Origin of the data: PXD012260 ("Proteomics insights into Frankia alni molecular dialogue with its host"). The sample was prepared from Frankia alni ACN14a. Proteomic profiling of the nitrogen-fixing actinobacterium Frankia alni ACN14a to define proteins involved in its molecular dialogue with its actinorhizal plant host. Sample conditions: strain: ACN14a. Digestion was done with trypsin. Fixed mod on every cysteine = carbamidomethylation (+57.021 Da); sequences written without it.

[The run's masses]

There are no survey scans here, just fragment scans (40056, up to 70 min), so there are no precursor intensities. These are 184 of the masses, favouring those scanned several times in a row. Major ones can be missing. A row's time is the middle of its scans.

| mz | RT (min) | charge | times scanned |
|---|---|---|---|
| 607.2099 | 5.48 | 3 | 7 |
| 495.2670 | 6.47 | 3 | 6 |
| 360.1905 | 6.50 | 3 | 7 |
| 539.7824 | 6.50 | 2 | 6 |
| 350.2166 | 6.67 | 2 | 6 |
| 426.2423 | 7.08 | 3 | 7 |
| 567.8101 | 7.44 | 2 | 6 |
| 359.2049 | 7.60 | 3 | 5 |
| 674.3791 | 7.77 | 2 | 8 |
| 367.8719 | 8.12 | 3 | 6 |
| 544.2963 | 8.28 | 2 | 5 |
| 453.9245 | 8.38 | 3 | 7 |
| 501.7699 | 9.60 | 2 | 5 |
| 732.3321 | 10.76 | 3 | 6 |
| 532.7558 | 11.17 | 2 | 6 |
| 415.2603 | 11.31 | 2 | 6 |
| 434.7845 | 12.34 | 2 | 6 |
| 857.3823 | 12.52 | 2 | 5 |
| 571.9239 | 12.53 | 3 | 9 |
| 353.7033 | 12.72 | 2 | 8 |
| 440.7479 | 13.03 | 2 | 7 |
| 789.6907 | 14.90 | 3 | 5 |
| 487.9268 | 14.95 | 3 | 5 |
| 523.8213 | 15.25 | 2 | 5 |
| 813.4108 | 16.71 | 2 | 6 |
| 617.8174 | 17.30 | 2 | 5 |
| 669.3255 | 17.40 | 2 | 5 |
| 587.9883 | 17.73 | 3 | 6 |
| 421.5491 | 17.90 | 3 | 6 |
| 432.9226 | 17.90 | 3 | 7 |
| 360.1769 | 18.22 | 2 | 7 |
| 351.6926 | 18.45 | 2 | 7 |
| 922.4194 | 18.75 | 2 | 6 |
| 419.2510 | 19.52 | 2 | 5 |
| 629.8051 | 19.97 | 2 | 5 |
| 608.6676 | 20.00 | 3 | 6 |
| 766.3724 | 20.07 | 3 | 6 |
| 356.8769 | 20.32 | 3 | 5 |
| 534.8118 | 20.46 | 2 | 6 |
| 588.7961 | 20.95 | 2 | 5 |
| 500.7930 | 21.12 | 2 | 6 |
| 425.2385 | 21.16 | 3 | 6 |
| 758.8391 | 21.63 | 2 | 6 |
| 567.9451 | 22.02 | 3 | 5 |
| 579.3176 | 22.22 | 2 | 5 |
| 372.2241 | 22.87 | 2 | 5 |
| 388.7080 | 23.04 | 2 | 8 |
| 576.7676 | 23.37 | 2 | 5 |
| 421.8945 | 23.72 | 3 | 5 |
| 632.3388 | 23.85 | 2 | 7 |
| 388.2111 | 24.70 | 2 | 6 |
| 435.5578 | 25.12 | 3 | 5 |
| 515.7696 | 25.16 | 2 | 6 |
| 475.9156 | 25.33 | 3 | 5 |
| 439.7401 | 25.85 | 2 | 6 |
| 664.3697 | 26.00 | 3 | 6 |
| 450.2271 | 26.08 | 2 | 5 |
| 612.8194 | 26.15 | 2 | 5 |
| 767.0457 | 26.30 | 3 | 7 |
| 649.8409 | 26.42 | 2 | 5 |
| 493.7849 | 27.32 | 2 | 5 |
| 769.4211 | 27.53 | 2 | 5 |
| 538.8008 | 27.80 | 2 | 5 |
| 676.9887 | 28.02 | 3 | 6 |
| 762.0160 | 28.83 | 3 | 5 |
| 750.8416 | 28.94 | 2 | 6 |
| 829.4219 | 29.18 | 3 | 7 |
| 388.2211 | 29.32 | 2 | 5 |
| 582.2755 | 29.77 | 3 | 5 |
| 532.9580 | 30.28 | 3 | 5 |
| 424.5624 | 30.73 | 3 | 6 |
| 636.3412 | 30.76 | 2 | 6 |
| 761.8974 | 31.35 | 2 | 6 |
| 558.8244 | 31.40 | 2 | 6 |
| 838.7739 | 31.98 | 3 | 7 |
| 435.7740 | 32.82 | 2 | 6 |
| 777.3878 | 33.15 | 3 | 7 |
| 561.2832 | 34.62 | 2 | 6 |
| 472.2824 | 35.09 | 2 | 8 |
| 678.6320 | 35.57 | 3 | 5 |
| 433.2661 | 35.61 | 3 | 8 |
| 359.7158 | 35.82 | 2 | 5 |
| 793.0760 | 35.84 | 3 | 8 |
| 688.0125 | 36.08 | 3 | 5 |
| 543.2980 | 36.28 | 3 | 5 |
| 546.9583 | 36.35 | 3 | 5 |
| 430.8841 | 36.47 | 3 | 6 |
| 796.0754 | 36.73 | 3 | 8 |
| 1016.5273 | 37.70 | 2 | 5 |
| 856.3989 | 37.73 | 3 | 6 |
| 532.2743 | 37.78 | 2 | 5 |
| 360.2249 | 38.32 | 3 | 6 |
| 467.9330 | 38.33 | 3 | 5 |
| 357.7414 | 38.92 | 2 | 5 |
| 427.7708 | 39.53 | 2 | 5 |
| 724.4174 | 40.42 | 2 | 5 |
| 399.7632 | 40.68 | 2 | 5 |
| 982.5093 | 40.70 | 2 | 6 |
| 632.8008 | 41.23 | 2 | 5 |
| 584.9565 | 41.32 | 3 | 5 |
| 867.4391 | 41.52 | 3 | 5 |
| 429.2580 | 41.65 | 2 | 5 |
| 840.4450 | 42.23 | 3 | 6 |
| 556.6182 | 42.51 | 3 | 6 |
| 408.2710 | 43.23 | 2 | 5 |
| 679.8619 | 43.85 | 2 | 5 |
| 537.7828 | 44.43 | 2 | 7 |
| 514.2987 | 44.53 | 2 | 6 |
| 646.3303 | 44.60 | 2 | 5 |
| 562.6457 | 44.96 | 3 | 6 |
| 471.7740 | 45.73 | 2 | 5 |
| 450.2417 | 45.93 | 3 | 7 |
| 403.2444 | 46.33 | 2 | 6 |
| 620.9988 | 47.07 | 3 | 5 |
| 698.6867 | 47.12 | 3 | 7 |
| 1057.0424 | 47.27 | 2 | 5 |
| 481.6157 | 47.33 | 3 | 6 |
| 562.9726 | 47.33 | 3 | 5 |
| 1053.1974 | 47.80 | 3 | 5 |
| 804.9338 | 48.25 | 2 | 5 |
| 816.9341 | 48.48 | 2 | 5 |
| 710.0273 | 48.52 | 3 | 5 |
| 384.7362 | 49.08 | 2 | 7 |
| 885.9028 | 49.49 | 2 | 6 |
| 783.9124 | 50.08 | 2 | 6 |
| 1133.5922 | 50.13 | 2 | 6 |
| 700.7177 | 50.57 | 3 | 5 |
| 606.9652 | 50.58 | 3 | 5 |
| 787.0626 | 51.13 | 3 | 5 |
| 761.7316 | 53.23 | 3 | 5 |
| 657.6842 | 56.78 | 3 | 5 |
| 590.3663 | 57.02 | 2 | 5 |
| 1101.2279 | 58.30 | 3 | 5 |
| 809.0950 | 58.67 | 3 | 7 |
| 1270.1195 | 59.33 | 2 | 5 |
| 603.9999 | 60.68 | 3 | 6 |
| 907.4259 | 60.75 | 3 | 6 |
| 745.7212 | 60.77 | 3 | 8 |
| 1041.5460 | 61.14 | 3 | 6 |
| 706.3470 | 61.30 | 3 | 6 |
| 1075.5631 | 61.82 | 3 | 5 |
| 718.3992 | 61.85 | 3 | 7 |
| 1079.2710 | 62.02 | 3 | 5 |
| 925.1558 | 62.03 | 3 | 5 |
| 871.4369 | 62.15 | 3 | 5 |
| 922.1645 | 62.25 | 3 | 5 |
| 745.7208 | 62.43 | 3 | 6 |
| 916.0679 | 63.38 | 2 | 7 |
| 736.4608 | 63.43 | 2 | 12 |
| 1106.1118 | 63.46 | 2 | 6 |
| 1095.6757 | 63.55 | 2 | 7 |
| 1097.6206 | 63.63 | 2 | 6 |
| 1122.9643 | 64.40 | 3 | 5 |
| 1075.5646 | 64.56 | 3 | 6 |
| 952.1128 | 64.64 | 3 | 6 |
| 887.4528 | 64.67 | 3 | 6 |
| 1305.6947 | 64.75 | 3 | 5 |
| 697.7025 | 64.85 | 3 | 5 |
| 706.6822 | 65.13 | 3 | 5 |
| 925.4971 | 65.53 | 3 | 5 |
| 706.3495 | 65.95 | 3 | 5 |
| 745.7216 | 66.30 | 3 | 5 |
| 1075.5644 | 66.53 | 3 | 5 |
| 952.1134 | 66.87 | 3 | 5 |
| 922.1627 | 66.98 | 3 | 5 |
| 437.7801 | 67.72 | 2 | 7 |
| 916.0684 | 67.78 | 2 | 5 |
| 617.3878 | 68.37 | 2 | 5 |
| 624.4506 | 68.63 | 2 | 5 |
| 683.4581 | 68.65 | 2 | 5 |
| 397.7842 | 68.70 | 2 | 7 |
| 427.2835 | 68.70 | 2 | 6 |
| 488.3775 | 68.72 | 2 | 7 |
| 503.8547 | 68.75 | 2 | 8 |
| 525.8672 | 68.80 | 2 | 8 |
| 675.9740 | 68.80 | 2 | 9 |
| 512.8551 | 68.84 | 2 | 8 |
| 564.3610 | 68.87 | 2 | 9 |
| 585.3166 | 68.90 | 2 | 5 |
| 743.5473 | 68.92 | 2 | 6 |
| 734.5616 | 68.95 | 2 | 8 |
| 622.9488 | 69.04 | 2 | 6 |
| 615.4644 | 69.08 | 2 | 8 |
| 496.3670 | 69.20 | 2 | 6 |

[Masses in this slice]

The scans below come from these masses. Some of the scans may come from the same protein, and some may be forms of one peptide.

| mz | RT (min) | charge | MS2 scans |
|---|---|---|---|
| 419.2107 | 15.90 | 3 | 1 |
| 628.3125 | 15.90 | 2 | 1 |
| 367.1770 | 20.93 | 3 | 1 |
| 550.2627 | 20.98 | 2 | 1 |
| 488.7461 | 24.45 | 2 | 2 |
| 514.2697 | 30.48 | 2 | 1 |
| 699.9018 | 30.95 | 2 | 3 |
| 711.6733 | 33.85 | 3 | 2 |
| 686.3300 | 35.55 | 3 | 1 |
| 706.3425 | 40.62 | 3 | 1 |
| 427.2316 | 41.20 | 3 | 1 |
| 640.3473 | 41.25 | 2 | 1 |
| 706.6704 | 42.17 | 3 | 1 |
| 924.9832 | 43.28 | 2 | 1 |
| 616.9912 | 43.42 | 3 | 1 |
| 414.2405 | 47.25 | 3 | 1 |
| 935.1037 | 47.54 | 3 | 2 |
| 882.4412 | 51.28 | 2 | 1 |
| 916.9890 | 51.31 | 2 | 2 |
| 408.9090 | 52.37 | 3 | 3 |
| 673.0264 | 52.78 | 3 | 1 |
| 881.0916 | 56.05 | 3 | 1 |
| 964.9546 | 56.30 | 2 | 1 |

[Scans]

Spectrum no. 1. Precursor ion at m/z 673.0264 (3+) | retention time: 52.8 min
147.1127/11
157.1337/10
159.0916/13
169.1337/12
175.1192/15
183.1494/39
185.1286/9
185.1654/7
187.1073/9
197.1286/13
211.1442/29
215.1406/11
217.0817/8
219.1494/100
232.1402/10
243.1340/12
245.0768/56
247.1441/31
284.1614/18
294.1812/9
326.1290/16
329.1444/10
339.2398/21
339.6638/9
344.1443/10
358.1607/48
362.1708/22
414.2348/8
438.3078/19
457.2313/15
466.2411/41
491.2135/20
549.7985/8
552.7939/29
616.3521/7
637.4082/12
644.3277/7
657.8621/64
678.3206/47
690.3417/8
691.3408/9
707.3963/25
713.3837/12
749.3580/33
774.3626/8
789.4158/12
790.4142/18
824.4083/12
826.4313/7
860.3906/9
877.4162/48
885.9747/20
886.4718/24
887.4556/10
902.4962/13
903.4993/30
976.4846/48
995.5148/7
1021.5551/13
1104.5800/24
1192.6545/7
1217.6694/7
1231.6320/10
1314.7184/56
Putative peptide: FVDEIVPIKVQAPDGSFR
Chance of being right: 0.90
From: Probable acetyl-CoA acetyltransferase (FRAAL3973, Q0RIQ2)
Explained peaks:
a2	219.1494
y12++	657.8621
int(DE)	245.0768
y12	1314.7184
y8	877.4162
y9	976.4846
int(DEI)	358.1607
y6	678.3206
y4	466.2411
int(PI-CO)	183.1494
y7	749.3580
b2	247.1441
int(PI)	211.1442
y10++	552.7939
y13++	707.3963
y16++ M+1	886.4718
y10	1104.5800
b3	362.1708
int(PIK)	339.2398
b4	491.2135
y16++	885.9747
int(VPIK)	438.3078
y1	175.1192
int(VDEI)	457.2313
int(VP)	197.1286
int(EI)	243.1340
int(VP-CO)	169.1337
int(EI-CO)	215.1406
int(VDE)	344.1443
y6++	339.6638
y8-NH3	860.3906
int(DE-CO)	217.0817
y11	1217.6694

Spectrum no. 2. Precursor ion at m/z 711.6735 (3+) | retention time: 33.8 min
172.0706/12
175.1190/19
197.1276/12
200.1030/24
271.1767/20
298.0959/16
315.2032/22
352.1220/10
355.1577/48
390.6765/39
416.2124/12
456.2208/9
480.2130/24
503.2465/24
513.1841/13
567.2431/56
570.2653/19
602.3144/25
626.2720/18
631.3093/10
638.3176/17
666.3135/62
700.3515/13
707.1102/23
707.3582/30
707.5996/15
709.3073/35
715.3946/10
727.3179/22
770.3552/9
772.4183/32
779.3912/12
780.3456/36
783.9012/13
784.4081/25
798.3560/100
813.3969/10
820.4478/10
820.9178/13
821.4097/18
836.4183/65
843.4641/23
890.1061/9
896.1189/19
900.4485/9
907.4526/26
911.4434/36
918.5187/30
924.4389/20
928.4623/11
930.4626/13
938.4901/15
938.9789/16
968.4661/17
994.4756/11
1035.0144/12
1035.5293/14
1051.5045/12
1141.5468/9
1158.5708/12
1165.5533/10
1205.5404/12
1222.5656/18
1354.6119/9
Putative peptide: HCAGSLTAIGNGSAGIVSGM(+15.99)EK
Chance of being right: 0.99
From: Probable acetyl-CoA acetyltransferase (FRAAL3973, Q0RIQ2)
Explained peaks:
b8	798.3560
y8	836.4183
y6	666.3135
y5	567.2431
b7-H2O++	355.1577
b8-H2O++	390.6765
b9	911.4434
b8-H2O	780.3456
b7-H2O	709.3073
y8-CH4SO	772.4183
y9	907.4526
y6-CH4SO	602.3144
y5-CH4SO	503.2465
y4	480.2130
b7	727.3179
b12++	570.2653
b6	626.2720
y13	1222.5656
b10	968.4661
b2	298.0959
b17++	783.9012
b5	513.1841
y11	1051.5045
y7	779.3912
y13-NH3	1205.5404
y4-CH4SO	416.2124
int(GN)	172.0706
y13-CH4SO	1158.5708
y10	994.4756
y12	1165.5533
y7-CH4SO	715.3946
a8	770.3552
b9++	456.2208
b15	1354.6119

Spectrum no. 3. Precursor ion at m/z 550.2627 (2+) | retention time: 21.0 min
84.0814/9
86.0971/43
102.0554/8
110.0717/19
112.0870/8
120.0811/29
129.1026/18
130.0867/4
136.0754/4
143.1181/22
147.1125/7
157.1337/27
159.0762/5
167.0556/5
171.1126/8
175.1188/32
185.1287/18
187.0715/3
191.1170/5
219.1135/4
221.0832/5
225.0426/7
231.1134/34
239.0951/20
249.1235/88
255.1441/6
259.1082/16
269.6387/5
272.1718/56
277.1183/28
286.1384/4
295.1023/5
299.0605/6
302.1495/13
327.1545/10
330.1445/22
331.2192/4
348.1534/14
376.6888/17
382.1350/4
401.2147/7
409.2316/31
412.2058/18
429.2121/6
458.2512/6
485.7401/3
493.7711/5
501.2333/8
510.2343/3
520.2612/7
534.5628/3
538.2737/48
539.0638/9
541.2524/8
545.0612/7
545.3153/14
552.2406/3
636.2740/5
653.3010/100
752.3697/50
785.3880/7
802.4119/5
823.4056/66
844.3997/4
Putative peptide: EFAVDEHPR
Chance of being right: 0.99
From: Probable acetyl-CoA acetyltransferase (FRAAL3973, Q0RIQ2)
Explained peaks:
y5	653.3010
a2	249.1235
y7	823.4056
y2	272.1718
y6	752.3697
y4	538.2737
y1	175.1188
y3	409.2316
imm F	120.0811
b2	277.1183
b3-H2O	330.1445
int(AV-CO)	143.1181
imm H	110.0717
y7++	412.2058
y6++	376.6888
b2-H2O	259.1082
b3	348.1534
y5++	327.1545
p-H2O++	541.2524
int(AV)	171.1126
imm R-NH3	112.0870
a1	102.0554
y4-H2O	520.2612
b4-H2O	429.2121
y2-NH3	255.1441
int(FA-CO)	191.1170
y4++	269.6387
y5-NH3	636.2740
int(AVD)	286.1384
int(DEH)	382.1350
int(FA)	219.1135
y8++	485.7401

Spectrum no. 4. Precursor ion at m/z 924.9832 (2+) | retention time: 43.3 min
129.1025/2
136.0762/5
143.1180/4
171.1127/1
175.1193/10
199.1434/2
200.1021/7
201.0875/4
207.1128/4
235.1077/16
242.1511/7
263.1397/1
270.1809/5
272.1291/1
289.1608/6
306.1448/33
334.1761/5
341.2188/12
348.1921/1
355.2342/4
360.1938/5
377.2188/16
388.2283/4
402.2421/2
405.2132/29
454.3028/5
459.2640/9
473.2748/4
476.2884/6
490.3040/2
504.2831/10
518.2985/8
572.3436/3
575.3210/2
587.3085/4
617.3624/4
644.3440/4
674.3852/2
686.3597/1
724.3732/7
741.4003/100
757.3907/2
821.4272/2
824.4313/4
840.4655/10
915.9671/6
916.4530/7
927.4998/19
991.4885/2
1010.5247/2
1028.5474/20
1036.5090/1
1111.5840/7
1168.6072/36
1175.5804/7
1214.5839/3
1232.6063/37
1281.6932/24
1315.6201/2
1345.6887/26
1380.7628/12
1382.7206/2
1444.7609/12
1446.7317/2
Putative peptide: YAAVVLGM(+15.99)TSVPGQAVNR
Chance of being right: 0.99
From: Probable acetyl-CoA acetyltransferase (FRAAL3973, Q0RIQ2)
Explained peaks:
y7	741.4003
y12	1232.6063
y12-CH4SO	1168.6072
b3	306.1448
b4	405.2132
y13	1345.6887
y13-CH4SO	1281.6932
y10	1028.5474
y9	927.4998
a4	377.2188
b2	235.1077
y14	1444.7609
y14-CH4SO	1380.7628
int(AAVV)	341.2188
b5	504.2831
y8	840.4655
y1	175.1193
y4	459.2640
y11	1175.5804
y11-CH4SO	1111.5840
y7-NH3	724.3732
int(AAV)	242.1511
int(QA)	200.1021
p-H2O++	915.9671
y2	289.1608
a5	476.2884
imm Y	136.0762
int(AVV)	270.1809
y3	388.2283
int(AV-CO)	143.1180
y6	644.3440
b6	617.3624
a2	207.1128
y12-H2O	1214.5839
b8	821.4272
b7	674.3852
y10-H2O	1010.5247
b10-H2O	991.4885
int(VV)	199.1434
int(AV)	171.1127

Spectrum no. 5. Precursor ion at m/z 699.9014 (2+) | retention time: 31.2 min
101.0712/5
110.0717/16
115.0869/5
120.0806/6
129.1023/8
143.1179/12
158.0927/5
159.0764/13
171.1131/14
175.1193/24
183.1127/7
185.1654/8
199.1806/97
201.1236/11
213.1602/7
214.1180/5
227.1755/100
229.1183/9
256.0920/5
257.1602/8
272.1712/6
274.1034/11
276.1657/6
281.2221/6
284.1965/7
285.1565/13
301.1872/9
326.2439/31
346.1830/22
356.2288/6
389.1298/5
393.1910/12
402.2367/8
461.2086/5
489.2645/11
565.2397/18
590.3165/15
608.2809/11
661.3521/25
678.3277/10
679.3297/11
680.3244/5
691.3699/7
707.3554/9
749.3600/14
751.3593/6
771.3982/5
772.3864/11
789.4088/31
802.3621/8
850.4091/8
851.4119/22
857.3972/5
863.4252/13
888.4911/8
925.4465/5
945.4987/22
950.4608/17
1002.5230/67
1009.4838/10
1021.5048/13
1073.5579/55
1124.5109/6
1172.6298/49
Putative peptide: IIVAGGVQATSTGPK
Chance of being right: 0.99
From: Probable acetyl-CoA acetyltransferase (FRAAL3973, Q0RIQ2)
Explained peaks:
b2	227.1755
a2	199.1806
y11	1002.5230
y12	1073.5579
y13	1172.6298
y8	789.4088
b3	326.2439
y7	661.3521
y10	945.4987
y6	590.3165
int(VA)	171.1131
int(GVQ)	285.1565
int(VA-CO)	143.1179
y5	489.2645
y8-NH3	772.3864
y3	301.1872
y4	402.2367
int(IV-CO)	185.1654
y1-H2O	129.1023
int(IV)	213.1602
int(IVA)	284.1965
imm Q	101.0712
int(GGV)	214.1180
y8-H2O	771.3982
Another precursor seems to contribute: TGDDGTTALGDMSR, charge 2, m/z 698.80; its peaks: b2 159.0764, y1 175.1193, b3 274.1034, b4 389.1298, y3 393.1910, y5 565.2397, y6 678.3277, y7 749.3600, y8 850.4091

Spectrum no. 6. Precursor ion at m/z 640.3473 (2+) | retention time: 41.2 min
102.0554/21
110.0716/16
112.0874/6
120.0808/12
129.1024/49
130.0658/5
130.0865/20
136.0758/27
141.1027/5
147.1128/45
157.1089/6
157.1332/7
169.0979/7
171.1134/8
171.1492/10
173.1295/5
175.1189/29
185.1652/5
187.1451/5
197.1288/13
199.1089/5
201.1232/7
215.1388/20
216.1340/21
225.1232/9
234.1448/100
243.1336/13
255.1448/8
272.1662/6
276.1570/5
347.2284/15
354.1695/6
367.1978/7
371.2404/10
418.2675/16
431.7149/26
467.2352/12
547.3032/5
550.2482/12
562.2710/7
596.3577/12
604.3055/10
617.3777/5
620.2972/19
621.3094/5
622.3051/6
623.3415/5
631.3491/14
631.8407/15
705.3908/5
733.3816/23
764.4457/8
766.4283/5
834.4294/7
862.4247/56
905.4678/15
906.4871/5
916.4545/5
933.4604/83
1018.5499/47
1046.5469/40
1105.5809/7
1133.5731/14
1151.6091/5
Putative peptide: RMGFGALEAISK
Chance of being right: 0.99
From: Probable acetyl-CoA acetyltransferase (FRAAL3973, Q0RIQ2)
Explained peaks:
y2	234.1448
b9	933.4604
b8	862.4247
y1-H2O	129.1024
a10	1018.5499
y1	147.1128
b10	1046.5469
b8++	431.7149
b7	733.3816
y2-H2O	216.1340
imm E	102.0554
y1-NH3	130.0865
int(LE-CO)	215.1388
b6	620.2972
y4	418.2675
y3	347.2284
a9	905.4678
b11	1133.5731
int(LE)	243.1336
b9++	467.2352
imm F	120.0808
int(LE-H2O)	225.1232
b7++	367.1978
a8	834.4294
y11-H2O	1105.5809
int(IS)	201.1232
imm R-NH3	112.0874
int(IS-CO)	173.1295
a7	705.3908
y5	547.3032

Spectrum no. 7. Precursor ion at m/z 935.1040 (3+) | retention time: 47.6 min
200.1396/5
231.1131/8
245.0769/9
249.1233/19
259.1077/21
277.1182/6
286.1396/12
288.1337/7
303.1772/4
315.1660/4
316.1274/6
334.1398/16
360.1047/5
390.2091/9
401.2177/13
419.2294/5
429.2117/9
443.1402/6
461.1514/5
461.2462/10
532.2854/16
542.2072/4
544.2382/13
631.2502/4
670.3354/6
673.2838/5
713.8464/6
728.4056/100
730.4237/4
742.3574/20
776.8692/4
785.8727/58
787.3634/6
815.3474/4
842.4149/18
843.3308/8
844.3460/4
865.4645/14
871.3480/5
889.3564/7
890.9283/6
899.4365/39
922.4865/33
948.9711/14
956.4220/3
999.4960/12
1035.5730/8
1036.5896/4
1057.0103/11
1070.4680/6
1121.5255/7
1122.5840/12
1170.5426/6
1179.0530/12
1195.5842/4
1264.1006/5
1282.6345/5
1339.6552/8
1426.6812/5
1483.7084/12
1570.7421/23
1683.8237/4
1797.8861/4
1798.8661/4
Putative peptide: EFGLDEDTVNISGSGCSLGHPVAASGAR
Chance of being right: 0.99
From: Probable acetyl-CoA acetyltransferase (FRAAL3973, Q0RIQ2)
Explained peaks:
y8	728.4056
y17++	785.8727
y19++	899.4365
y10	922.4865
y17	1570.7421
b2-H2O	259.1077
y16++	742.3574
a2	249.1233
y18++	842.4149
b3	334.1398
y6	532.2854
y20++	948.9711
y9	865.4645
b5-H2O	544.2382
y24++	1179.0530
y21++	999.4960
y16	1483.7084
int(GLD)	286.1396
y22++	1057.0103
y5	461.2462
y4	390.2091
int(DE)	245.0769
b4-H2O	429.2117
y14	1339.6552
y11	1035.5730
b8-H2O	889.3564
y23++	1121.5255
y14++	670.3354
y15++	713.8464
y19-NH3++	890.9283
b2	277.1182
b3-H2O	316.1274
b6-H2O	673.2838
y15	1426.6812
int(DEDT)	461.1514
y26++	1264.1006
int(DED)	360.1047
y13	1282.6345
int(TVN)	315.1660
y3	303.1772
y17-H2O++	776.8692
y18	1683.8237

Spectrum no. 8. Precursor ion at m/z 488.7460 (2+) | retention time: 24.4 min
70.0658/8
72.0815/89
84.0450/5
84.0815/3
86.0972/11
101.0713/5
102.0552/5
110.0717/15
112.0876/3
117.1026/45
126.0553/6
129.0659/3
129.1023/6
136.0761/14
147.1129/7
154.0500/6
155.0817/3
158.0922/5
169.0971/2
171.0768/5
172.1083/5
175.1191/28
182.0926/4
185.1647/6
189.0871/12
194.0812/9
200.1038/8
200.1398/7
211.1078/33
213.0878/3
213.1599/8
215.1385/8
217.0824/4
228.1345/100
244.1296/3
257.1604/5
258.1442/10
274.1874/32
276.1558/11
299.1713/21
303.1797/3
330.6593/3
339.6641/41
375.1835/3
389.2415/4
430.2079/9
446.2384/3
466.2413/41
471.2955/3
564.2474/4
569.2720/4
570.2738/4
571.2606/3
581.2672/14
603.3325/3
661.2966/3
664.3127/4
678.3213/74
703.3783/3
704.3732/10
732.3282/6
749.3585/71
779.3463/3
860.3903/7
Against scan 1, the neutral mass is about 1040.58 Da lighter. The peaks in common include that scan's y1, y4, y6, y6++ and y7.
Putative peptide: VQAPDGSFR
Chance of being right: 0.99
From: Probable acetyl-CoA acetyltransferase (FRAAL3973, Q0RIQ2)
Explained peaks:
b2	228.1345
imm V	72.0815
y6	678.3213
y7	749.3585
y4	466.2413
y6++	339.6641
b2-NH3	211.1078
y1	175.1191
b3	299.1713
y5	581.2672
y8-H2O++	430.2079
imm P	70.0658
int(QA)	200.1038
y8-NH3	860.3903
a2	200.1398
y7-NH3	732.3282
imm Q-NH3	84.0450
y1-NH3	158.0922
int(QA-CO)	172.1083
imm Q	101.0713
y5-NH3	564.2474
int(PD)	213.0878
y7++	375.1835
y6-NH3	661.2966
y6-H2O++	330.6593
imm R-NH3	112.0876
int(AP)	169.0971

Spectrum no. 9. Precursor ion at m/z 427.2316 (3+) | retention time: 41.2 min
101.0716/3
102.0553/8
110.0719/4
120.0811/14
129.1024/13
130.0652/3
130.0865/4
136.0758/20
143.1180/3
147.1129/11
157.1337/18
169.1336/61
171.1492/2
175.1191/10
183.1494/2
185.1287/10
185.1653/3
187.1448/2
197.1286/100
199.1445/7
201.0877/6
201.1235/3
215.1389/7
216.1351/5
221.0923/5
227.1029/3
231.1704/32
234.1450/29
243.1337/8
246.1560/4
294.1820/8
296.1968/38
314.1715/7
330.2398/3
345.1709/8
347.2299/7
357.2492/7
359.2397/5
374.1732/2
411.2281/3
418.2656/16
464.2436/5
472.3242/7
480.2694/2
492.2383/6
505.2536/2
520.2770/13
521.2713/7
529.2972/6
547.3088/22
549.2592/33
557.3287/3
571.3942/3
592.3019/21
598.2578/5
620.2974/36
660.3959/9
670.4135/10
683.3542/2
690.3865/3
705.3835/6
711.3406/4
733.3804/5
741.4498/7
Same neutral mass as scan 6, in a different charge state and at about the same time. The peaks in common include scan 6's b6, b7, y1, y2, y3, y4 and y5.
Putative peptide: RMGFGALEAISK
Chance of being right: 0.99
From: Probable acetyl-CoA acetyltransferase (FRAAL3973, Q0RIQ2)
Explained peaks:
b6	620.2974
b5	549.2592
y2	234.1450
y5	547.3088
a6	592.3019
y4	418.2656
imm F	120.0811
y1-H2O	129.1024
y1	147.1129
y6	660.3959
b3	345.1709
imm E	102.0553
int(ALE)	314.1715
y3	347.2299
b4	492.2383
y5-H2O	529.2972
a7	705.3835
y2-H2O	216.1351
b7	733.3804
a4	464.2436
y1-NH3	130.0865
y4-NH3++	201.1235

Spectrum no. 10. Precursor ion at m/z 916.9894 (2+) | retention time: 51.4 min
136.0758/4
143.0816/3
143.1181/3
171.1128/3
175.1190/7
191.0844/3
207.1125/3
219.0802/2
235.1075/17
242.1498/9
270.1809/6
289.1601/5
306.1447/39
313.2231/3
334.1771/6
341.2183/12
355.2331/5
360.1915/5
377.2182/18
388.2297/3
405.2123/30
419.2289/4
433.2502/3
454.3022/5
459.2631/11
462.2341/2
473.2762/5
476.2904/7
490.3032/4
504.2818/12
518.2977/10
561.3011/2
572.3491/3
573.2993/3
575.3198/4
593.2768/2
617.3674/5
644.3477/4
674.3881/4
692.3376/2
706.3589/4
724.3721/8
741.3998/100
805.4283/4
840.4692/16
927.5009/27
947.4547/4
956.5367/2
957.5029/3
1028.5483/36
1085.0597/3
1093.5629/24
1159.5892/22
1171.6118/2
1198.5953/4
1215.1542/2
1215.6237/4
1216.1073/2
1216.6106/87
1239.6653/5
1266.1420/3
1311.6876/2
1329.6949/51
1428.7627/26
Compared with scan 4, this peptide measures about 15.99 Da lighter. Shared peaks include that scan's y2, y3, y4, y6, y7, y8, y9 and y10. Shifted by that mass: scan 4's b8 to 805.4283, y11 to 1159.5892, y12 to 1216.6106, y13 to 1329.6949, y14 to 1428.7627.
Putative peptide: YAAVVLGMTSVPGQAVNR
Chance of being right: 0.99
From: Probable acetyl-CoA acetyltransferase (FRAAL3973, Q0RIQ2)
Explained peaks:
y7	741.3998
y12	1216.6106
y13	1329.6949
b3	306.1447
y10	1028.5483
b4	405.2123
y9	927.5009
y14	1428.7627
y11	1159.5892
a4	377.2182
b2	235.1075
y8	840.4692
b5	504.2818
int(AAVV)	341.2183
y4	459.2631
int(AAV)	242.1498
y7-NH3	724.3721
a5	476.2904
y1	175.1190
int(AVV)	270.1809
b6	617.3674
y2	289.1601
imm Y	136.0758
y12-H2O	1198.5953
b7	674.3881
y6	644.3477
b8	805.4283
int(AA)	143.0816
int(AV-CO)	143.1181
a2	207.1125
int(AV)	171.1128
y3	388.2297
y13-H2O	1311.6876
b12-H2O	1171.6118

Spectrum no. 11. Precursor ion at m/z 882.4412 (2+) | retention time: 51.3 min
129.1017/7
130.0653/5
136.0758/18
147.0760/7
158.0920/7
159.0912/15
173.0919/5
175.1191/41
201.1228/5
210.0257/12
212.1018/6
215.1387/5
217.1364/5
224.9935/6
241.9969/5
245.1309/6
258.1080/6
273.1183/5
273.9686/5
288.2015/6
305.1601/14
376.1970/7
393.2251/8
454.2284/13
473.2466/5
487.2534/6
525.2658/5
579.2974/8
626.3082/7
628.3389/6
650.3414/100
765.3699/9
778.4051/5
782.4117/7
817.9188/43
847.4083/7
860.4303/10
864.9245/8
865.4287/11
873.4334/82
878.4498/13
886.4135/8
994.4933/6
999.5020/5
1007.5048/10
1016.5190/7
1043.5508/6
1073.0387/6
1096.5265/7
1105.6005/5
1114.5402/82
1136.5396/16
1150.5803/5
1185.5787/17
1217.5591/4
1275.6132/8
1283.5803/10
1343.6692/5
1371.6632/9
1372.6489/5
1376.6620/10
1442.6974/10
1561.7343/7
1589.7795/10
Putative peptide: EAGLTREELDAWAFR
Chance of being right: 0.99
From: Probable acetyl-CoA acetyltransferase (FRAAL3973, Q0RIQ2)
Explained peaks:
y5	650.3414
p-H2O++	873.4334
b10	1114.5402
y14++	817.9188
y1	175.1191
b11	1185.5787
y9	1136.5396
imm W	159.0912
y2-NH3	305.1601
b5-H2O	454.2284
y7	878.4498
b13	1442.6974
b14	1589.7795
y7-H2O	860.4303
y8	1007.5048
y11-NH3	1376.6620
y6	765.3699
b12	1371.6632
y3	393.2251
b8	886.4135
y4	579.2974
y10-NH3	1275.6132
y3-NH3	376.1970
b10-H2O	1096.5265
y1-NH3	158.0920
y13++	782.4117
b3	258.1080
b6	628.3389
a12	1343.6692
int(LT)	215.1387
a2	173.0919
b9	999.5020

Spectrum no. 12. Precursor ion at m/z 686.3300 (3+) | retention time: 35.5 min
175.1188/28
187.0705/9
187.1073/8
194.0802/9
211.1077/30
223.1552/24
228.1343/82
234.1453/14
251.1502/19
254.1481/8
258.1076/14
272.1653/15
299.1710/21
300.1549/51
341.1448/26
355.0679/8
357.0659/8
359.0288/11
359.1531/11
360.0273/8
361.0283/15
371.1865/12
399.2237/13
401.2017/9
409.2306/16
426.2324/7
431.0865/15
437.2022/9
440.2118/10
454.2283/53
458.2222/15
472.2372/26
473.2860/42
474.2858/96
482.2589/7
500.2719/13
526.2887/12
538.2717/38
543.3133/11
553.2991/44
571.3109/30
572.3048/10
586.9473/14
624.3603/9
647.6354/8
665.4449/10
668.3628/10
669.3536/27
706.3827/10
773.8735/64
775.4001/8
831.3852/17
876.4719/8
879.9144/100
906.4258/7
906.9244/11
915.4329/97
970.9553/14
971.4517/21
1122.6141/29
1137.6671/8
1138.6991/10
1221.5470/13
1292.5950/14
Against scan 3, the neutral mass is about 957.46 Da heavier. Shared peaks include that scan's y1, y3 and y4.
Putative peptide: VQAPDGSFREFAVDEHPR
Chance of being right: 0.90
From: Probable acetyl-CoA acetyltransferase (FRAAL3973, Q0RIQ2)
Explained peaks:
y15++	879.9144
y16++	915.4329
b2	228.1343
y13++	773.8735
y4	538.2717
b2-NH3	211.1077
y1	175.1188
int(APDG)	341.1448
b3	299.1710
y17-NH3++ M+1	971.4517
y14++	831.3852
y3	409.2306
y15+++	586.9473
y17-NH3++	970.9553
y16-NH3++	906.9244
y16-H2O++	906.4258

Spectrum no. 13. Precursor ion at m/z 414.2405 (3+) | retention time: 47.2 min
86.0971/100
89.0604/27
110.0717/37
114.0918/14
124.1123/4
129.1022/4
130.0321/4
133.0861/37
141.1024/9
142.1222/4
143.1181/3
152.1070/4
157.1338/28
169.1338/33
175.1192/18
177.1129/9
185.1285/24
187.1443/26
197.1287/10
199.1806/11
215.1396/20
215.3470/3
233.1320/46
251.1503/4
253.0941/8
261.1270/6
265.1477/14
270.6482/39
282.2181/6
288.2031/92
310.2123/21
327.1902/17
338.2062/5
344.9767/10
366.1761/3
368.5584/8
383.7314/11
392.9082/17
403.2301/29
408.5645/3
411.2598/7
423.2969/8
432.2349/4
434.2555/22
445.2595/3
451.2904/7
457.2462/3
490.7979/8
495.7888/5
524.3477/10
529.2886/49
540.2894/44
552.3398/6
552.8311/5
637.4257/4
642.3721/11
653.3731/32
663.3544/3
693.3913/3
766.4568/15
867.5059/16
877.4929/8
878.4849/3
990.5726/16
Putative peptide: M(+15.99)IITLLHDLR
Chance of being right: 0.99
From: Probable acetyl-CoA acetyltransferase (FRAAL3973, Q0RIQ2)
Explained peaks:
imm L/I	86.0971
y2	288.2031
a2	233.1320
y4	540.2894
y4++	270.6482
imm H	110.0717
y5	653.3731
y3	403.2301
int(IT-CO)	187.1443
y7++	434.2555
b3-CH4SO	310.2123
int(IT)	215.1396
y1	175.1192
p-CH4SO+++	392.9082
y5++	327.1902
y7	867.5059
y6	766.4568
y6++	383.7314
b2-CH4SO	197.1287
b5-CH4SO	524.3477
y8++	490.7979
int(HD)	253.0941
b4-CH4SO	411.2598
b2	261.1270
b6-CH4SO	637.4257
int(LH)	251.1503
int(LHD)	366.1761
b4-H2O	457.2462
p-NH3+++	408.5645

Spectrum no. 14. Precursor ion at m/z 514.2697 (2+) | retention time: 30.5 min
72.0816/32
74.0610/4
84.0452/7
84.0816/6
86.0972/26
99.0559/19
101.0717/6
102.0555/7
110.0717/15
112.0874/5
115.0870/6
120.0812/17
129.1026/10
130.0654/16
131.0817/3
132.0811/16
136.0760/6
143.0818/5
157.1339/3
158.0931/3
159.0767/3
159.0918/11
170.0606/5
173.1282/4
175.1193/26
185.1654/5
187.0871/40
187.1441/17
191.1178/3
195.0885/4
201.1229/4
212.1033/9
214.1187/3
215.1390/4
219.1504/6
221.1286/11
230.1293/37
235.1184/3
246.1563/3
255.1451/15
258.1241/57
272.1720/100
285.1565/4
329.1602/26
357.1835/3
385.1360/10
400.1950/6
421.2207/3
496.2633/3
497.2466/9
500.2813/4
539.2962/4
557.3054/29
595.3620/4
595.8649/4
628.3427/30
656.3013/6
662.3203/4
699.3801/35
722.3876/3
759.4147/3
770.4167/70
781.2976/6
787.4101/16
Putative peptide: AWAAAGVEPR
Chance of being right: 0.95
From: Probable acetyl-CoA acetyltransferase (FRAAL3973, Q0RIQ2)
Explained peaks:
y2	272.1720
y8	770.4167
b2	258.1241
a2	230.1293
y7	699.3801
imm V	72.0816
y6	628.3427
y5	557.3054
b3	329.1602
y1	175.1193
y2-NH3	255.1451
imm W	159.0918
imm E-H2O	84.0452
imm E	102.0555
int(AA-CO)	115.0870
b4	400.1950
imm R-NH3	112.0874
int(AA)	143.0818
y5-H2O	539.2962
y4	500.2813
y1-NH3	158.0931
int(AAA)	214.1187

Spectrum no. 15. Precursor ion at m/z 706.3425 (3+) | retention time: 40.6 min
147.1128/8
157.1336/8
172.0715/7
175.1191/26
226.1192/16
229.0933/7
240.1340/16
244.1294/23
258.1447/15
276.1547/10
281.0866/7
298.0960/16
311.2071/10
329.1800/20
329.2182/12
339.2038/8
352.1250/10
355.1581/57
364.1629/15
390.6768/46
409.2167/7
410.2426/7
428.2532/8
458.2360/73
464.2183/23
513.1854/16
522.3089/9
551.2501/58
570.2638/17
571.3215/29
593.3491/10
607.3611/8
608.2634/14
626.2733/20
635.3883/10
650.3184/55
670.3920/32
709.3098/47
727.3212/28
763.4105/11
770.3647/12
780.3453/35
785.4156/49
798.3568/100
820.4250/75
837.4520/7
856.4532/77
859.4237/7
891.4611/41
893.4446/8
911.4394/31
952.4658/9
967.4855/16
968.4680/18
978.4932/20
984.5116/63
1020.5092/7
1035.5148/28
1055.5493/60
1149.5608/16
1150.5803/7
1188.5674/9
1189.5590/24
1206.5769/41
Compared with scan 2, the neutral mass is about 15.99 Da lighter. Recurring here: that scan's b2, b5, b6, b7, b8, b9, b10 and b12++. Shifted by that mass: scan 2's y4 to 464.2183, y5 to 551.2501, y6 to 650.3184, y7 to 763.4105, y8 to 820.4250.
Putative peptide: HCAGSLTAIGNGSAGIVSGMEK
Chance of being right: 0.99
From: Probable acetyl-CoA acetyltransferase (FRAAL3973, Q0RIQ2)
Explained peaks:
b8	798.3568
y8	820.4250
y5	551.2501
b7-H2O++	355.1581
y6	650.3184
b7-H2O	709.3098
b8-H2O++	390.6768
y13	1206.5769
y9	891.4611
b8-H2O	780.3453
b9	911.4394
y11	1035.5148
b7	727.3212
y13-NH3	1189.5590
y4	464.2183
int(VSG)	244.1294
y10	978.4932
b6	626.2733
int(AGSL)	329.1800
b10	968.4680
b12++	570.2638
b5	513.1854
int(VSG-H2O)	226.1192
b2	298.0960
y12	1149.5608
b7++	364.1629
y2-H2O	258.1447
b6-H2O	608.2634
a8	770.3647
y7	763.4105
y2	276.1547
y13-H2O	1188.5674
y1	147.1128
int(GN)	172.0715
int(GNG)	229.0933

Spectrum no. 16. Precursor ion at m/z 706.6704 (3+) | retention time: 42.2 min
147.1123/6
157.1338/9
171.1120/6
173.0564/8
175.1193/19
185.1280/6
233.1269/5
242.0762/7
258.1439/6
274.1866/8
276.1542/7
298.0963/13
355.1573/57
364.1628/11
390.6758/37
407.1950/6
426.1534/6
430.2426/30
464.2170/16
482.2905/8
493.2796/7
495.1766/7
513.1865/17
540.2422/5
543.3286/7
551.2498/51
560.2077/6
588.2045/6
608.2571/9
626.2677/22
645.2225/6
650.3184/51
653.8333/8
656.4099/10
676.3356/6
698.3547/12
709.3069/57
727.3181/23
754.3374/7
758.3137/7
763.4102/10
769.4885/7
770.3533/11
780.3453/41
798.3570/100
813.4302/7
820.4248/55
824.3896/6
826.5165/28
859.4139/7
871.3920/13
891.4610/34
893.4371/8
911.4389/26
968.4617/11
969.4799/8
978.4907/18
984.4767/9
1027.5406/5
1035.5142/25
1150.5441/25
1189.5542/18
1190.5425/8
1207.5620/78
Relative to scan 15, the neutral mass is about 0.98 Da heavier. Recurring here: scan 15's y2, y4, y5, y6, y8, y9, y10 and y11. Moved by the same mass: that scan's y12 to 1150.5441, y13 to 1207.5620.
Putative peptide: HCAGSLTAIGN(+0.98)GSAGIVSGMEK
Chance of being right: 0.99
From: Probable acetyl-CoA acetyltransferase (FRAAL3973, Q0RIQ2)
Explained peaks:
b8	798.3570
y13	1207.5620
b7-H2O++	355.1573
b7-H2O	709.3069
y8	820.4248
y6	650.3184
y5	551.2498
b8-H2O	780.3453
b8-H2O++	390.6758
y9	891.4610
b9	911.4389
y11	1035.5142
y12	1150.5441
b7	727.3181
b6	626.2677
y10	978.4907
y13-H2O	1189.5542
b5	513.1865
y4	464.2170
b2	298.0963
b7++	364.1628
b10	968.4617
b6-H2O	608.2571
int(AI-CO)	157.1338
y13-NH3	1190.5425
int(GN(+0.98))	173.0564
b9-H2O	893.4371
y2	276.1542
b5-H2O	495.1766
int(AI)	185.1280
y1	147.1123
int(IG)	171.1120
b4	426.1534
y3	407.1950
y2-H2O	258.1439

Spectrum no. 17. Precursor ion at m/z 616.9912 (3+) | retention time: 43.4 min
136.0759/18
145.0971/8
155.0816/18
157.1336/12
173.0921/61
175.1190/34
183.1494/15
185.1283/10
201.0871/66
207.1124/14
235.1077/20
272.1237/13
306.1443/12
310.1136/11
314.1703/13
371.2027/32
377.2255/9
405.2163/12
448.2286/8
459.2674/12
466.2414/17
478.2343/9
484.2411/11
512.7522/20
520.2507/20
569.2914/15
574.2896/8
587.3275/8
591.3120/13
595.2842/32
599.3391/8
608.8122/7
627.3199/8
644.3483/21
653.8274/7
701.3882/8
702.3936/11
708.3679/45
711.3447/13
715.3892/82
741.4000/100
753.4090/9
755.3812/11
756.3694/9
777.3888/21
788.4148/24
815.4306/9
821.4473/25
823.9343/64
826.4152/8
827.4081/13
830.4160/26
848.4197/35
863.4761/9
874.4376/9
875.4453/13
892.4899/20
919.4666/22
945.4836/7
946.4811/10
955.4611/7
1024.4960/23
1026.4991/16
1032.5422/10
Same neutral mass as scan 4, at another charge and at about the same time. Shared peaks include that scan's b2, b3, b4, y1, y4, y6 and y7.
Putative peptide: YAAVVLGM(+15.99)TSVPGQAVNR
Chance of being right: 0.90
From: Probable acetyl-CoA acetyltransferase (FRAAL3973, Q0RIQ2)
Explained peaks:
y7	741.4000
y1	175.1190
y7++	371.2027
y6	644.3483
b2	235.1077
imm Y	136.0759
a2	207.1124
b3	306.1443
b4	405.2163
y4	459.2674
y5	587.3275
y6-NH3	627.3199
Another precursor seems to contribute: AELAAWETVSR, charge 2, m/z 616.82; its peaks: b2 201.0871, b3 314.1703, y5 591.3120, y6 777.3888, y8 919.4666, y9 1032.5422

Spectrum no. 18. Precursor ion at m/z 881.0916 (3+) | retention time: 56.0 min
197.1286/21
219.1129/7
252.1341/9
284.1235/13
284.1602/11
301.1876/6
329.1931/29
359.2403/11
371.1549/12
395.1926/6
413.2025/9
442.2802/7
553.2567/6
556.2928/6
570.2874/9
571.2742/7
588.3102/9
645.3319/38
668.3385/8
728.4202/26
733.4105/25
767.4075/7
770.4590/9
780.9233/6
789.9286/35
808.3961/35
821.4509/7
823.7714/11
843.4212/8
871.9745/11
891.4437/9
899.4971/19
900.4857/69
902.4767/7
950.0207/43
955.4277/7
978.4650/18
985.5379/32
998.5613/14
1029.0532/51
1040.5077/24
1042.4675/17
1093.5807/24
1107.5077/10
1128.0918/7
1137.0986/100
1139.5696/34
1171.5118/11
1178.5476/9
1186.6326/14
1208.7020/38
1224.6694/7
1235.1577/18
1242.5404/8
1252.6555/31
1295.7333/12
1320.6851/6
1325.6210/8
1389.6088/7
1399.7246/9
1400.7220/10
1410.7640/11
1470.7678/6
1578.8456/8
Putative peptide: SGLDPARIDDVIFAESM(+15.99)YGGGDLAR
Chance of being right: 0.90
From: Probable acetyl-CoA acetyltransferase (FRAAL3973, Q0RIQ2)
Explained peaks:
y7	645.3319
y8	808.3961
b11	1139.5696
b12	1252.6555
b10	1040.5077
y10-CH4SO	978.4650
y10	1042.4675
int(DPA)	284.1235
y3	359.2403
y11	1171.5118
y11-CH4SO	1107.5077
b13 M+1	1400.7220
y6	588.3102
b13	1399.7246
y12-CH4SO	1178.5476
b11++	570.2874
int(PARIDD)	668.3385
y12	1242.5404
y13-CH4SO	1325.6210
y9	955.4277
y13	1389.6088
b14	1470.7678

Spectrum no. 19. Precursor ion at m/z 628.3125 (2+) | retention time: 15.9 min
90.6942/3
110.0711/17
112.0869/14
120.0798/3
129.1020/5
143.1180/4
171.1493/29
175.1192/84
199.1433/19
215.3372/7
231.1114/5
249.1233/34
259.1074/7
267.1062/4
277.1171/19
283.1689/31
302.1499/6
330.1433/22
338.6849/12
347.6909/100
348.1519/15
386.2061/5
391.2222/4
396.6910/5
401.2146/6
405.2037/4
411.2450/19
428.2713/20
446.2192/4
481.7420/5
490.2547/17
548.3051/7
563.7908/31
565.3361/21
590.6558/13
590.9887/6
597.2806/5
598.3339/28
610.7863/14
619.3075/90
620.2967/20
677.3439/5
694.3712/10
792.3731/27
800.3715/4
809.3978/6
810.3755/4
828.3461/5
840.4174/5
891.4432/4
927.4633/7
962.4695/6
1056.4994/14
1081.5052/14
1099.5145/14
Relative to scan 3, the neutral mass is about 156.10 Da heavier. Recurring here: that scan's b2, b3 and y1. Shifted by that mass, divided by the ion's charge: scan 3's y2 to 428.2713 (y3 here), y3 to 565.3361 (y4 here), y4 to 694.3712 (y5 here), y4++ to 347.6909 (y5++ here), y5 to 809.3978 (y6 here).
Putative peptide: EFAVDEHPRR
Chance of being right: 0.99
From: Probable acetyl-CoA acetyltransferase (FRAAL3973, Q0RIQ2)
Explained peaks:
y5++	347.6909
p-H2O++	619.3075
y1	175.1192
a2	249.1233
y9++	563.7908
y6-NH3	792.3731
b3-H2O	330.1433
y4	565.3361
y3	428.2713
y3-NH3	411.2450
b2	277.1171
y8++	490.2547
imm H	110.0711
b3	348.1519
b9	1081.5052
imm R-NH3	112.0869
y5-H2O++	338.6849
y5	694.3712
b2-H2O	259.1074
y4-NH3	548.3051
y6	809.3978
y8-NH3	962.4695
y5-NH3	677.3439
y8-NH3++	481.7420
y6-NH3++	396.6910
b7	828.3461
y6++	405.2037
y7-NH3	891.4432
y7-NH3++	446.2192
int(EH)	267.1062
imm F	120.0798

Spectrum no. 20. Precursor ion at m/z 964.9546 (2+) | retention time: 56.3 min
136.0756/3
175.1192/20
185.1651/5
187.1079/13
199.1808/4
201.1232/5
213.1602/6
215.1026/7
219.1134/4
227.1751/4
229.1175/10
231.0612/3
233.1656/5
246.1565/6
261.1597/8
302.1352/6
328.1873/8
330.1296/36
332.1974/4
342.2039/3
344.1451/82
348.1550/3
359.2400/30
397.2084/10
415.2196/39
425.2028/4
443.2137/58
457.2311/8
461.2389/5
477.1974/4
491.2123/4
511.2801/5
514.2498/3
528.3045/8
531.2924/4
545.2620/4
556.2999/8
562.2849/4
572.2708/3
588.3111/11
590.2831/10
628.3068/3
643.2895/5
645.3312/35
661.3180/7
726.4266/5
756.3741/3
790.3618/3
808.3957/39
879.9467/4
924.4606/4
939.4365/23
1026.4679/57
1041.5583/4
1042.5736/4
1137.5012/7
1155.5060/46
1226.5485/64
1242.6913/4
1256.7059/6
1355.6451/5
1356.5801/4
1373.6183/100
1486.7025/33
Against scan 18, the neutral mass is about 712.36 Da lighter. Shared peaks include scan 18's y3, y6, y7 and y8.
Putative peptide: IDDVIFAESMYGGGDLAR
Chance of being right: 0.99
From: Probable acetyl-CoA acetyltransferase (FRAAL3973, Q0RIQ2)
Explained peaks:
y13	1373.6183
b3	344.1451
y12	1226.5485
b4	443.2137
y10	1026.4679
y11	1155.5060
a4	415.2196
y8	808.3957
int(DDV)	330.1296
y7	645.3312
y14	1486.7025
y3	359.2400
y9	939.4365
y1	175.1192
int(DV-CO)	187.1079
y6	588.3111
b2	229.1175
int(DVI)	328.1873
int(IF)	261.1597
a5	528.3045
b5	556.2999
y11-H2O	1137.5012
int(DV)	215.1026
int(VI)	213.1602
y2	246.1565
int(IF-CO)	233.1656
a2	201.1232
int(IFAE)	461.2389
int(VI-CO)	185.1651
b4-H2O	425.2028
int(IFA)	332.1974
int(FA)	219.1134
y5	531.2924
y13-NH3	1356.5801
int(FAE)	348.1550
imm Y	136.0756
y7-NH3	628.3068
int(DD)	231.0612

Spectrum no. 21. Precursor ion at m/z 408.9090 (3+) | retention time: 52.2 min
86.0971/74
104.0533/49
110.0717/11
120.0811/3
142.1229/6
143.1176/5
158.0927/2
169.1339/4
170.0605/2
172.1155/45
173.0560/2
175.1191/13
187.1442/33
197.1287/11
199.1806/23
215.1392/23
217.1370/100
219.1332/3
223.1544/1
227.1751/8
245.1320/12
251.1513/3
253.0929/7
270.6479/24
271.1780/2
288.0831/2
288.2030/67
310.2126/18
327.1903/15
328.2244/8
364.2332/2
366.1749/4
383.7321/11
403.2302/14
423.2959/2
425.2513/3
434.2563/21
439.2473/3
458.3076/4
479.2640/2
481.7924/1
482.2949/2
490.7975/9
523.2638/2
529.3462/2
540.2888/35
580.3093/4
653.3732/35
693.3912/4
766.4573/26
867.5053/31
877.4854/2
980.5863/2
Against scan 13, the neutral mass is about 15.99 Da lighter. Recurring here: that scan's y4++, y5, y5++, y6, y6++, y7, y7++ and y8++. Shifted by that mass: scan 13's b2 to 245.1320.
Putative peptide: MIITLLHDLR
Chance of being right: 0.99
From: Probable acetyl-CoA acetyltransferase (FRAAL3973, Q0RIQ2)
Explained peaks:
a2	217.1370
imm L/I	86.0971
y2	288.2030
imm M	104.0533
y4	540.2888
y5	653.3732
int(IT-CO)	187.1442
y7	867.5053
y6	766.4573
y4++	270.6479
int(II-CO)	199.1806
int(IT)	215.1392
y7++	434.2563
int(IIT-H2O)	310.2126
y5++	327.1903
y3	403.2302
y1	175.1191
b2	245.1320
int(IT-H2O)	197.1287
y6++	383.7321
imm H	110.0717
y8++	490.7975
int(IIT)	328.2244
int(II)	227.1751
int(HD)	253.0929
int(LHD)	366.1749
int(LH)	251.1513
y7-H2O++	425.2513
y4-NH3	523.2638
int(LLHD)	479.2640
y2-NH3	271.1780
y8	980.5863
y8-H2O++ M+1	482.2949
y1-NH3	158.0927
int(LLH)	364.2332
y8-H2O++	481.7924
int(LH-CO)	223.1544

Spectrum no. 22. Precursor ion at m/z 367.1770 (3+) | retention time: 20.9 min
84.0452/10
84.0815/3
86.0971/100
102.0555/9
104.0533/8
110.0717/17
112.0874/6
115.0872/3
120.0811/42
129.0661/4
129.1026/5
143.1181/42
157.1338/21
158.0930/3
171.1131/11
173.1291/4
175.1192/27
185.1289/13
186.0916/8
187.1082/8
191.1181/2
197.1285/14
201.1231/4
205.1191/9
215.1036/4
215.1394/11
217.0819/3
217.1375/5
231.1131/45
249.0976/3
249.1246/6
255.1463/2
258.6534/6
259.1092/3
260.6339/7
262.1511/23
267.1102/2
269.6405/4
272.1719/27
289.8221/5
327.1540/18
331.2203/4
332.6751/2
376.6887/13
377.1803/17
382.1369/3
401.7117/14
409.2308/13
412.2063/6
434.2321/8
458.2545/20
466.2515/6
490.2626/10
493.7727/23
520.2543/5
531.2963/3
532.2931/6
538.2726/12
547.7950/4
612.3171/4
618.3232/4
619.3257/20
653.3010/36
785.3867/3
The same neutral mass as scan 3, in a different charge state and at about the same time. Shared peaks include that scan's y2, y3, y4, y4++, y5, y5++, y6++ and y7++.
Putative peptide: EFAVDEHPR
Chance of being right: 0.99
From: Probable acetyl-CoA acetyltransferase (FRAAL3973, Q0RIQ2)
Explained peaks:
imm F	120.0811
y5	653.3010
y2	272.1719
y1	175.1192
y5++	327.1540
imm H	110.0717
y6++	376.6887
y3	409.2308
y4	538.2726
imm E-H2O	84.0452
a1	102.0555
y3++	205.1191
y4-H2O++	260.6339
y7++	412.2063
a2	249.1246
imm R-NH3	112.0874
y4++	269.6405
y1-NH3	158.0930
b2-H2O	259.1092
int(DEH)	382.1369
y2-NH3	255.1463

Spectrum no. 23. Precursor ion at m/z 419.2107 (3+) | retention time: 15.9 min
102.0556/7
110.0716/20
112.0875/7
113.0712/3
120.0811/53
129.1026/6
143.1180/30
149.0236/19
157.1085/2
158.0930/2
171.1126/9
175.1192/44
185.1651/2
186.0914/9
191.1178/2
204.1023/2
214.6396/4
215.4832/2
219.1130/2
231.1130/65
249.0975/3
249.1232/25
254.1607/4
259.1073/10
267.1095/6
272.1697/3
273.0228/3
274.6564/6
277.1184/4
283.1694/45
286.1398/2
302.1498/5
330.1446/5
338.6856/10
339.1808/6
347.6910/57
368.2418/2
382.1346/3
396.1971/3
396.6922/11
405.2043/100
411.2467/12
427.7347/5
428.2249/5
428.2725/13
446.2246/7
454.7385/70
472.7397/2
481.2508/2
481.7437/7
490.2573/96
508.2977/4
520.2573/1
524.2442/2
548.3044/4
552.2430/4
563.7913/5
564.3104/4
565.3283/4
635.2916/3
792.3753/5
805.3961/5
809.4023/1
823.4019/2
The same neutral mass as scan 19, at another charge and at about the same time. The peaks in common include scan 19's y1, y3, y4, y5++, y6, y6++, y8++ and y9++.
Putative peptide: EFAVDEHPRR
Chance of being right: 0.99
From: Probable acetyl-CoA acetyltransferase (FRAAL3973, Q0RIQ2)
Explained peaks:
y6++	405.2043
y8++	490.2573
y7++	454.7385
y5++	347.6910
imm F	120.0811
y4++	283.1694
y1	175.1192
int(AV-CO)	143.1180
a2	249.1232
imm H	110.0716
y3	428.2725
y3-NH3	411.2467
y6-NH3++	396.6922
b2-H2O	259.1073
y5-H2O++	338.6856
int(AV)	171.1126
a1	102.0556
imm R-NH3	112.0875
y8-NH3++	481.7437
y7-NH3++	446.2246
y4-NH3++	274.6564
y5-NH3++	339.1808
int(EH)	267.1095
y6-NH3	792.3753
y9++	563.7913
b3-H2O	330.1446
y3++	214.6396
int(PR)	254.1607
y4-NH3	548.3044
b2	277.1184
y4	565.3283
int(DEH)	382.1346
int(EH-H2O)	249.0975
y6-H2O++	396.1971
y1-H2O	157.1085
int(FA)	219.1130
int(AVD)	286.1398
int(FA-CO)	191.1178
y8-H2O++	481.2508
y1-NH3	158.0930
y6	809.4023

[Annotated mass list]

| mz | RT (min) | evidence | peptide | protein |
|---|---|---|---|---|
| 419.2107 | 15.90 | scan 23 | EFAVDEHPRR | Probable acetyl-CoA acetyltransferase (Q0RIQ2) |
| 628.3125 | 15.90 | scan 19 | EFAVDEHPRR | Probable acetyl-CoA acetyltransferase (Q0RIQ2) |
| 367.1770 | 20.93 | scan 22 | EFAVDEHPR | Probable acetyl-CoA acetyltransferase (Q0RIQ2) |
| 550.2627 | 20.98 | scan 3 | EFAVDEHPR | Probable acetyl-CoA acetyltransferase (Q0RIQ2) |
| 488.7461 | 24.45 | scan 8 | VQAPDGSFR | Probable acetyl-CoA acetyltransferase (Q0RIQ2) |
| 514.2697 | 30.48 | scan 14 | AWAAAGVEPR | Probable acetyl-CoA acetyltransferase (Q0RIQ2) |
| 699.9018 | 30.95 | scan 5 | IIVAGGVQATSTGPK | Probable acetyl-CoA acetyltransferase (Q0RIQ2) |
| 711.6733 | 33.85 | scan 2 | HCAGSLTAIGNGSAGIVSGM(+15.99)EK | Probable acetyl-CoA acetyltransferase (Q0RIQ2) |
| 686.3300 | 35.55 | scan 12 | VQAPDGSFREFAVDEHPR | Probable acetyl-CoA acetyltransferase (Q0RIQ2) |
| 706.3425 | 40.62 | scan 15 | HCAGSLTAIGNGSAGIVSGMEK | Probable acetyl-CoA acetyltransferase (Q0RIQ2) |
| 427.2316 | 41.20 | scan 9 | RMGFGALEAISK | Probable acetyl-CoA acetyltransferase (Q0RIQ2) |
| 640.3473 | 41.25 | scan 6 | RMGFGALEAISK | Probable acetyl-CoA acetyltransferase (Q0RIQ2) |
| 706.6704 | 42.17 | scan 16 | HCAGSLTAIGN(+0.98)GSAGIVSGMEK | Probable acetyl-CoA acetyltransferase (Q0RIQ2) |
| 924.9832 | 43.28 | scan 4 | YAAVVLGM(+15.99)TSVPGQAVNR | Probable acetyl-CoA acetyltransferase (Q0RIQ2) |
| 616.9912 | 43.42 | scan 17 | YAAVVLGM(+15.99)TSVPGQAVNR | Probable acetyl-CoA acetyltransferase (Q0RIQ2) |
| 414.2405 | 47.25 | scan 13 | M(+15.99)IITLLHDLR | Probable acetyl-CoA acetyltransferase (Q0RIQ2) |
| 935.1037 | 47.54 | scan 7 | EFGLDEDTVNISGSGCSLGHPVAASGAR | Probable acetyl-CoA acetyltransferase (Q0RIQ2) |
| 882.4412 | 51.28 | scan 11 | EAGLTREELDAWAFR | Probable acetyl-CoA acetyltransferase (Q0RIQ2) |
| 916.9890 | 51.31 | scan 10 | YAAVVLGMTSVPGQAVNR | Probable acetyl-CoA acetyltransferase (Q0RIQ2) |
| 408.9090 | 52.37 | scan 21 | MIITLLHDLR | Probable acetyl-CoA acetyltransferase (Q0RIQ2) |
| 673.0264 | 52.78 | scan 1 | FVDEIVPIKVQAPDGSFR | Probable acetyl-CoA acetyltransferase (Q0RIQ2) |
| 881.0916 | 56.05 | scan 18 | SGLDPARIDDVIFAESM(+15.99)YGGGDLAR | Probable acetyl-CoA acetyltransferase (Q0RIQ2) |
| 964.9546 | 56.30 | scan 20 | IDDVIFAESMYGGGDLAR | Probable acetyl-CoA acetyltransferase (Q0RIQ2) |

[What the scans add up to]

- Scans 1, 2, 3, 4, 5, 6, 7, 8, 9, 10, 11, 12, 13, 14, 15, 16, 17, 18, 19, 20, 21, 22 and 23: 15 peptides of Probable acetyl-CoA acetyltransferase (FRAAL3973, Q0RIQ2). These scans cover residues 42-121, 163-177, 191-218, 276-297 and 328-365 of its 390 residues.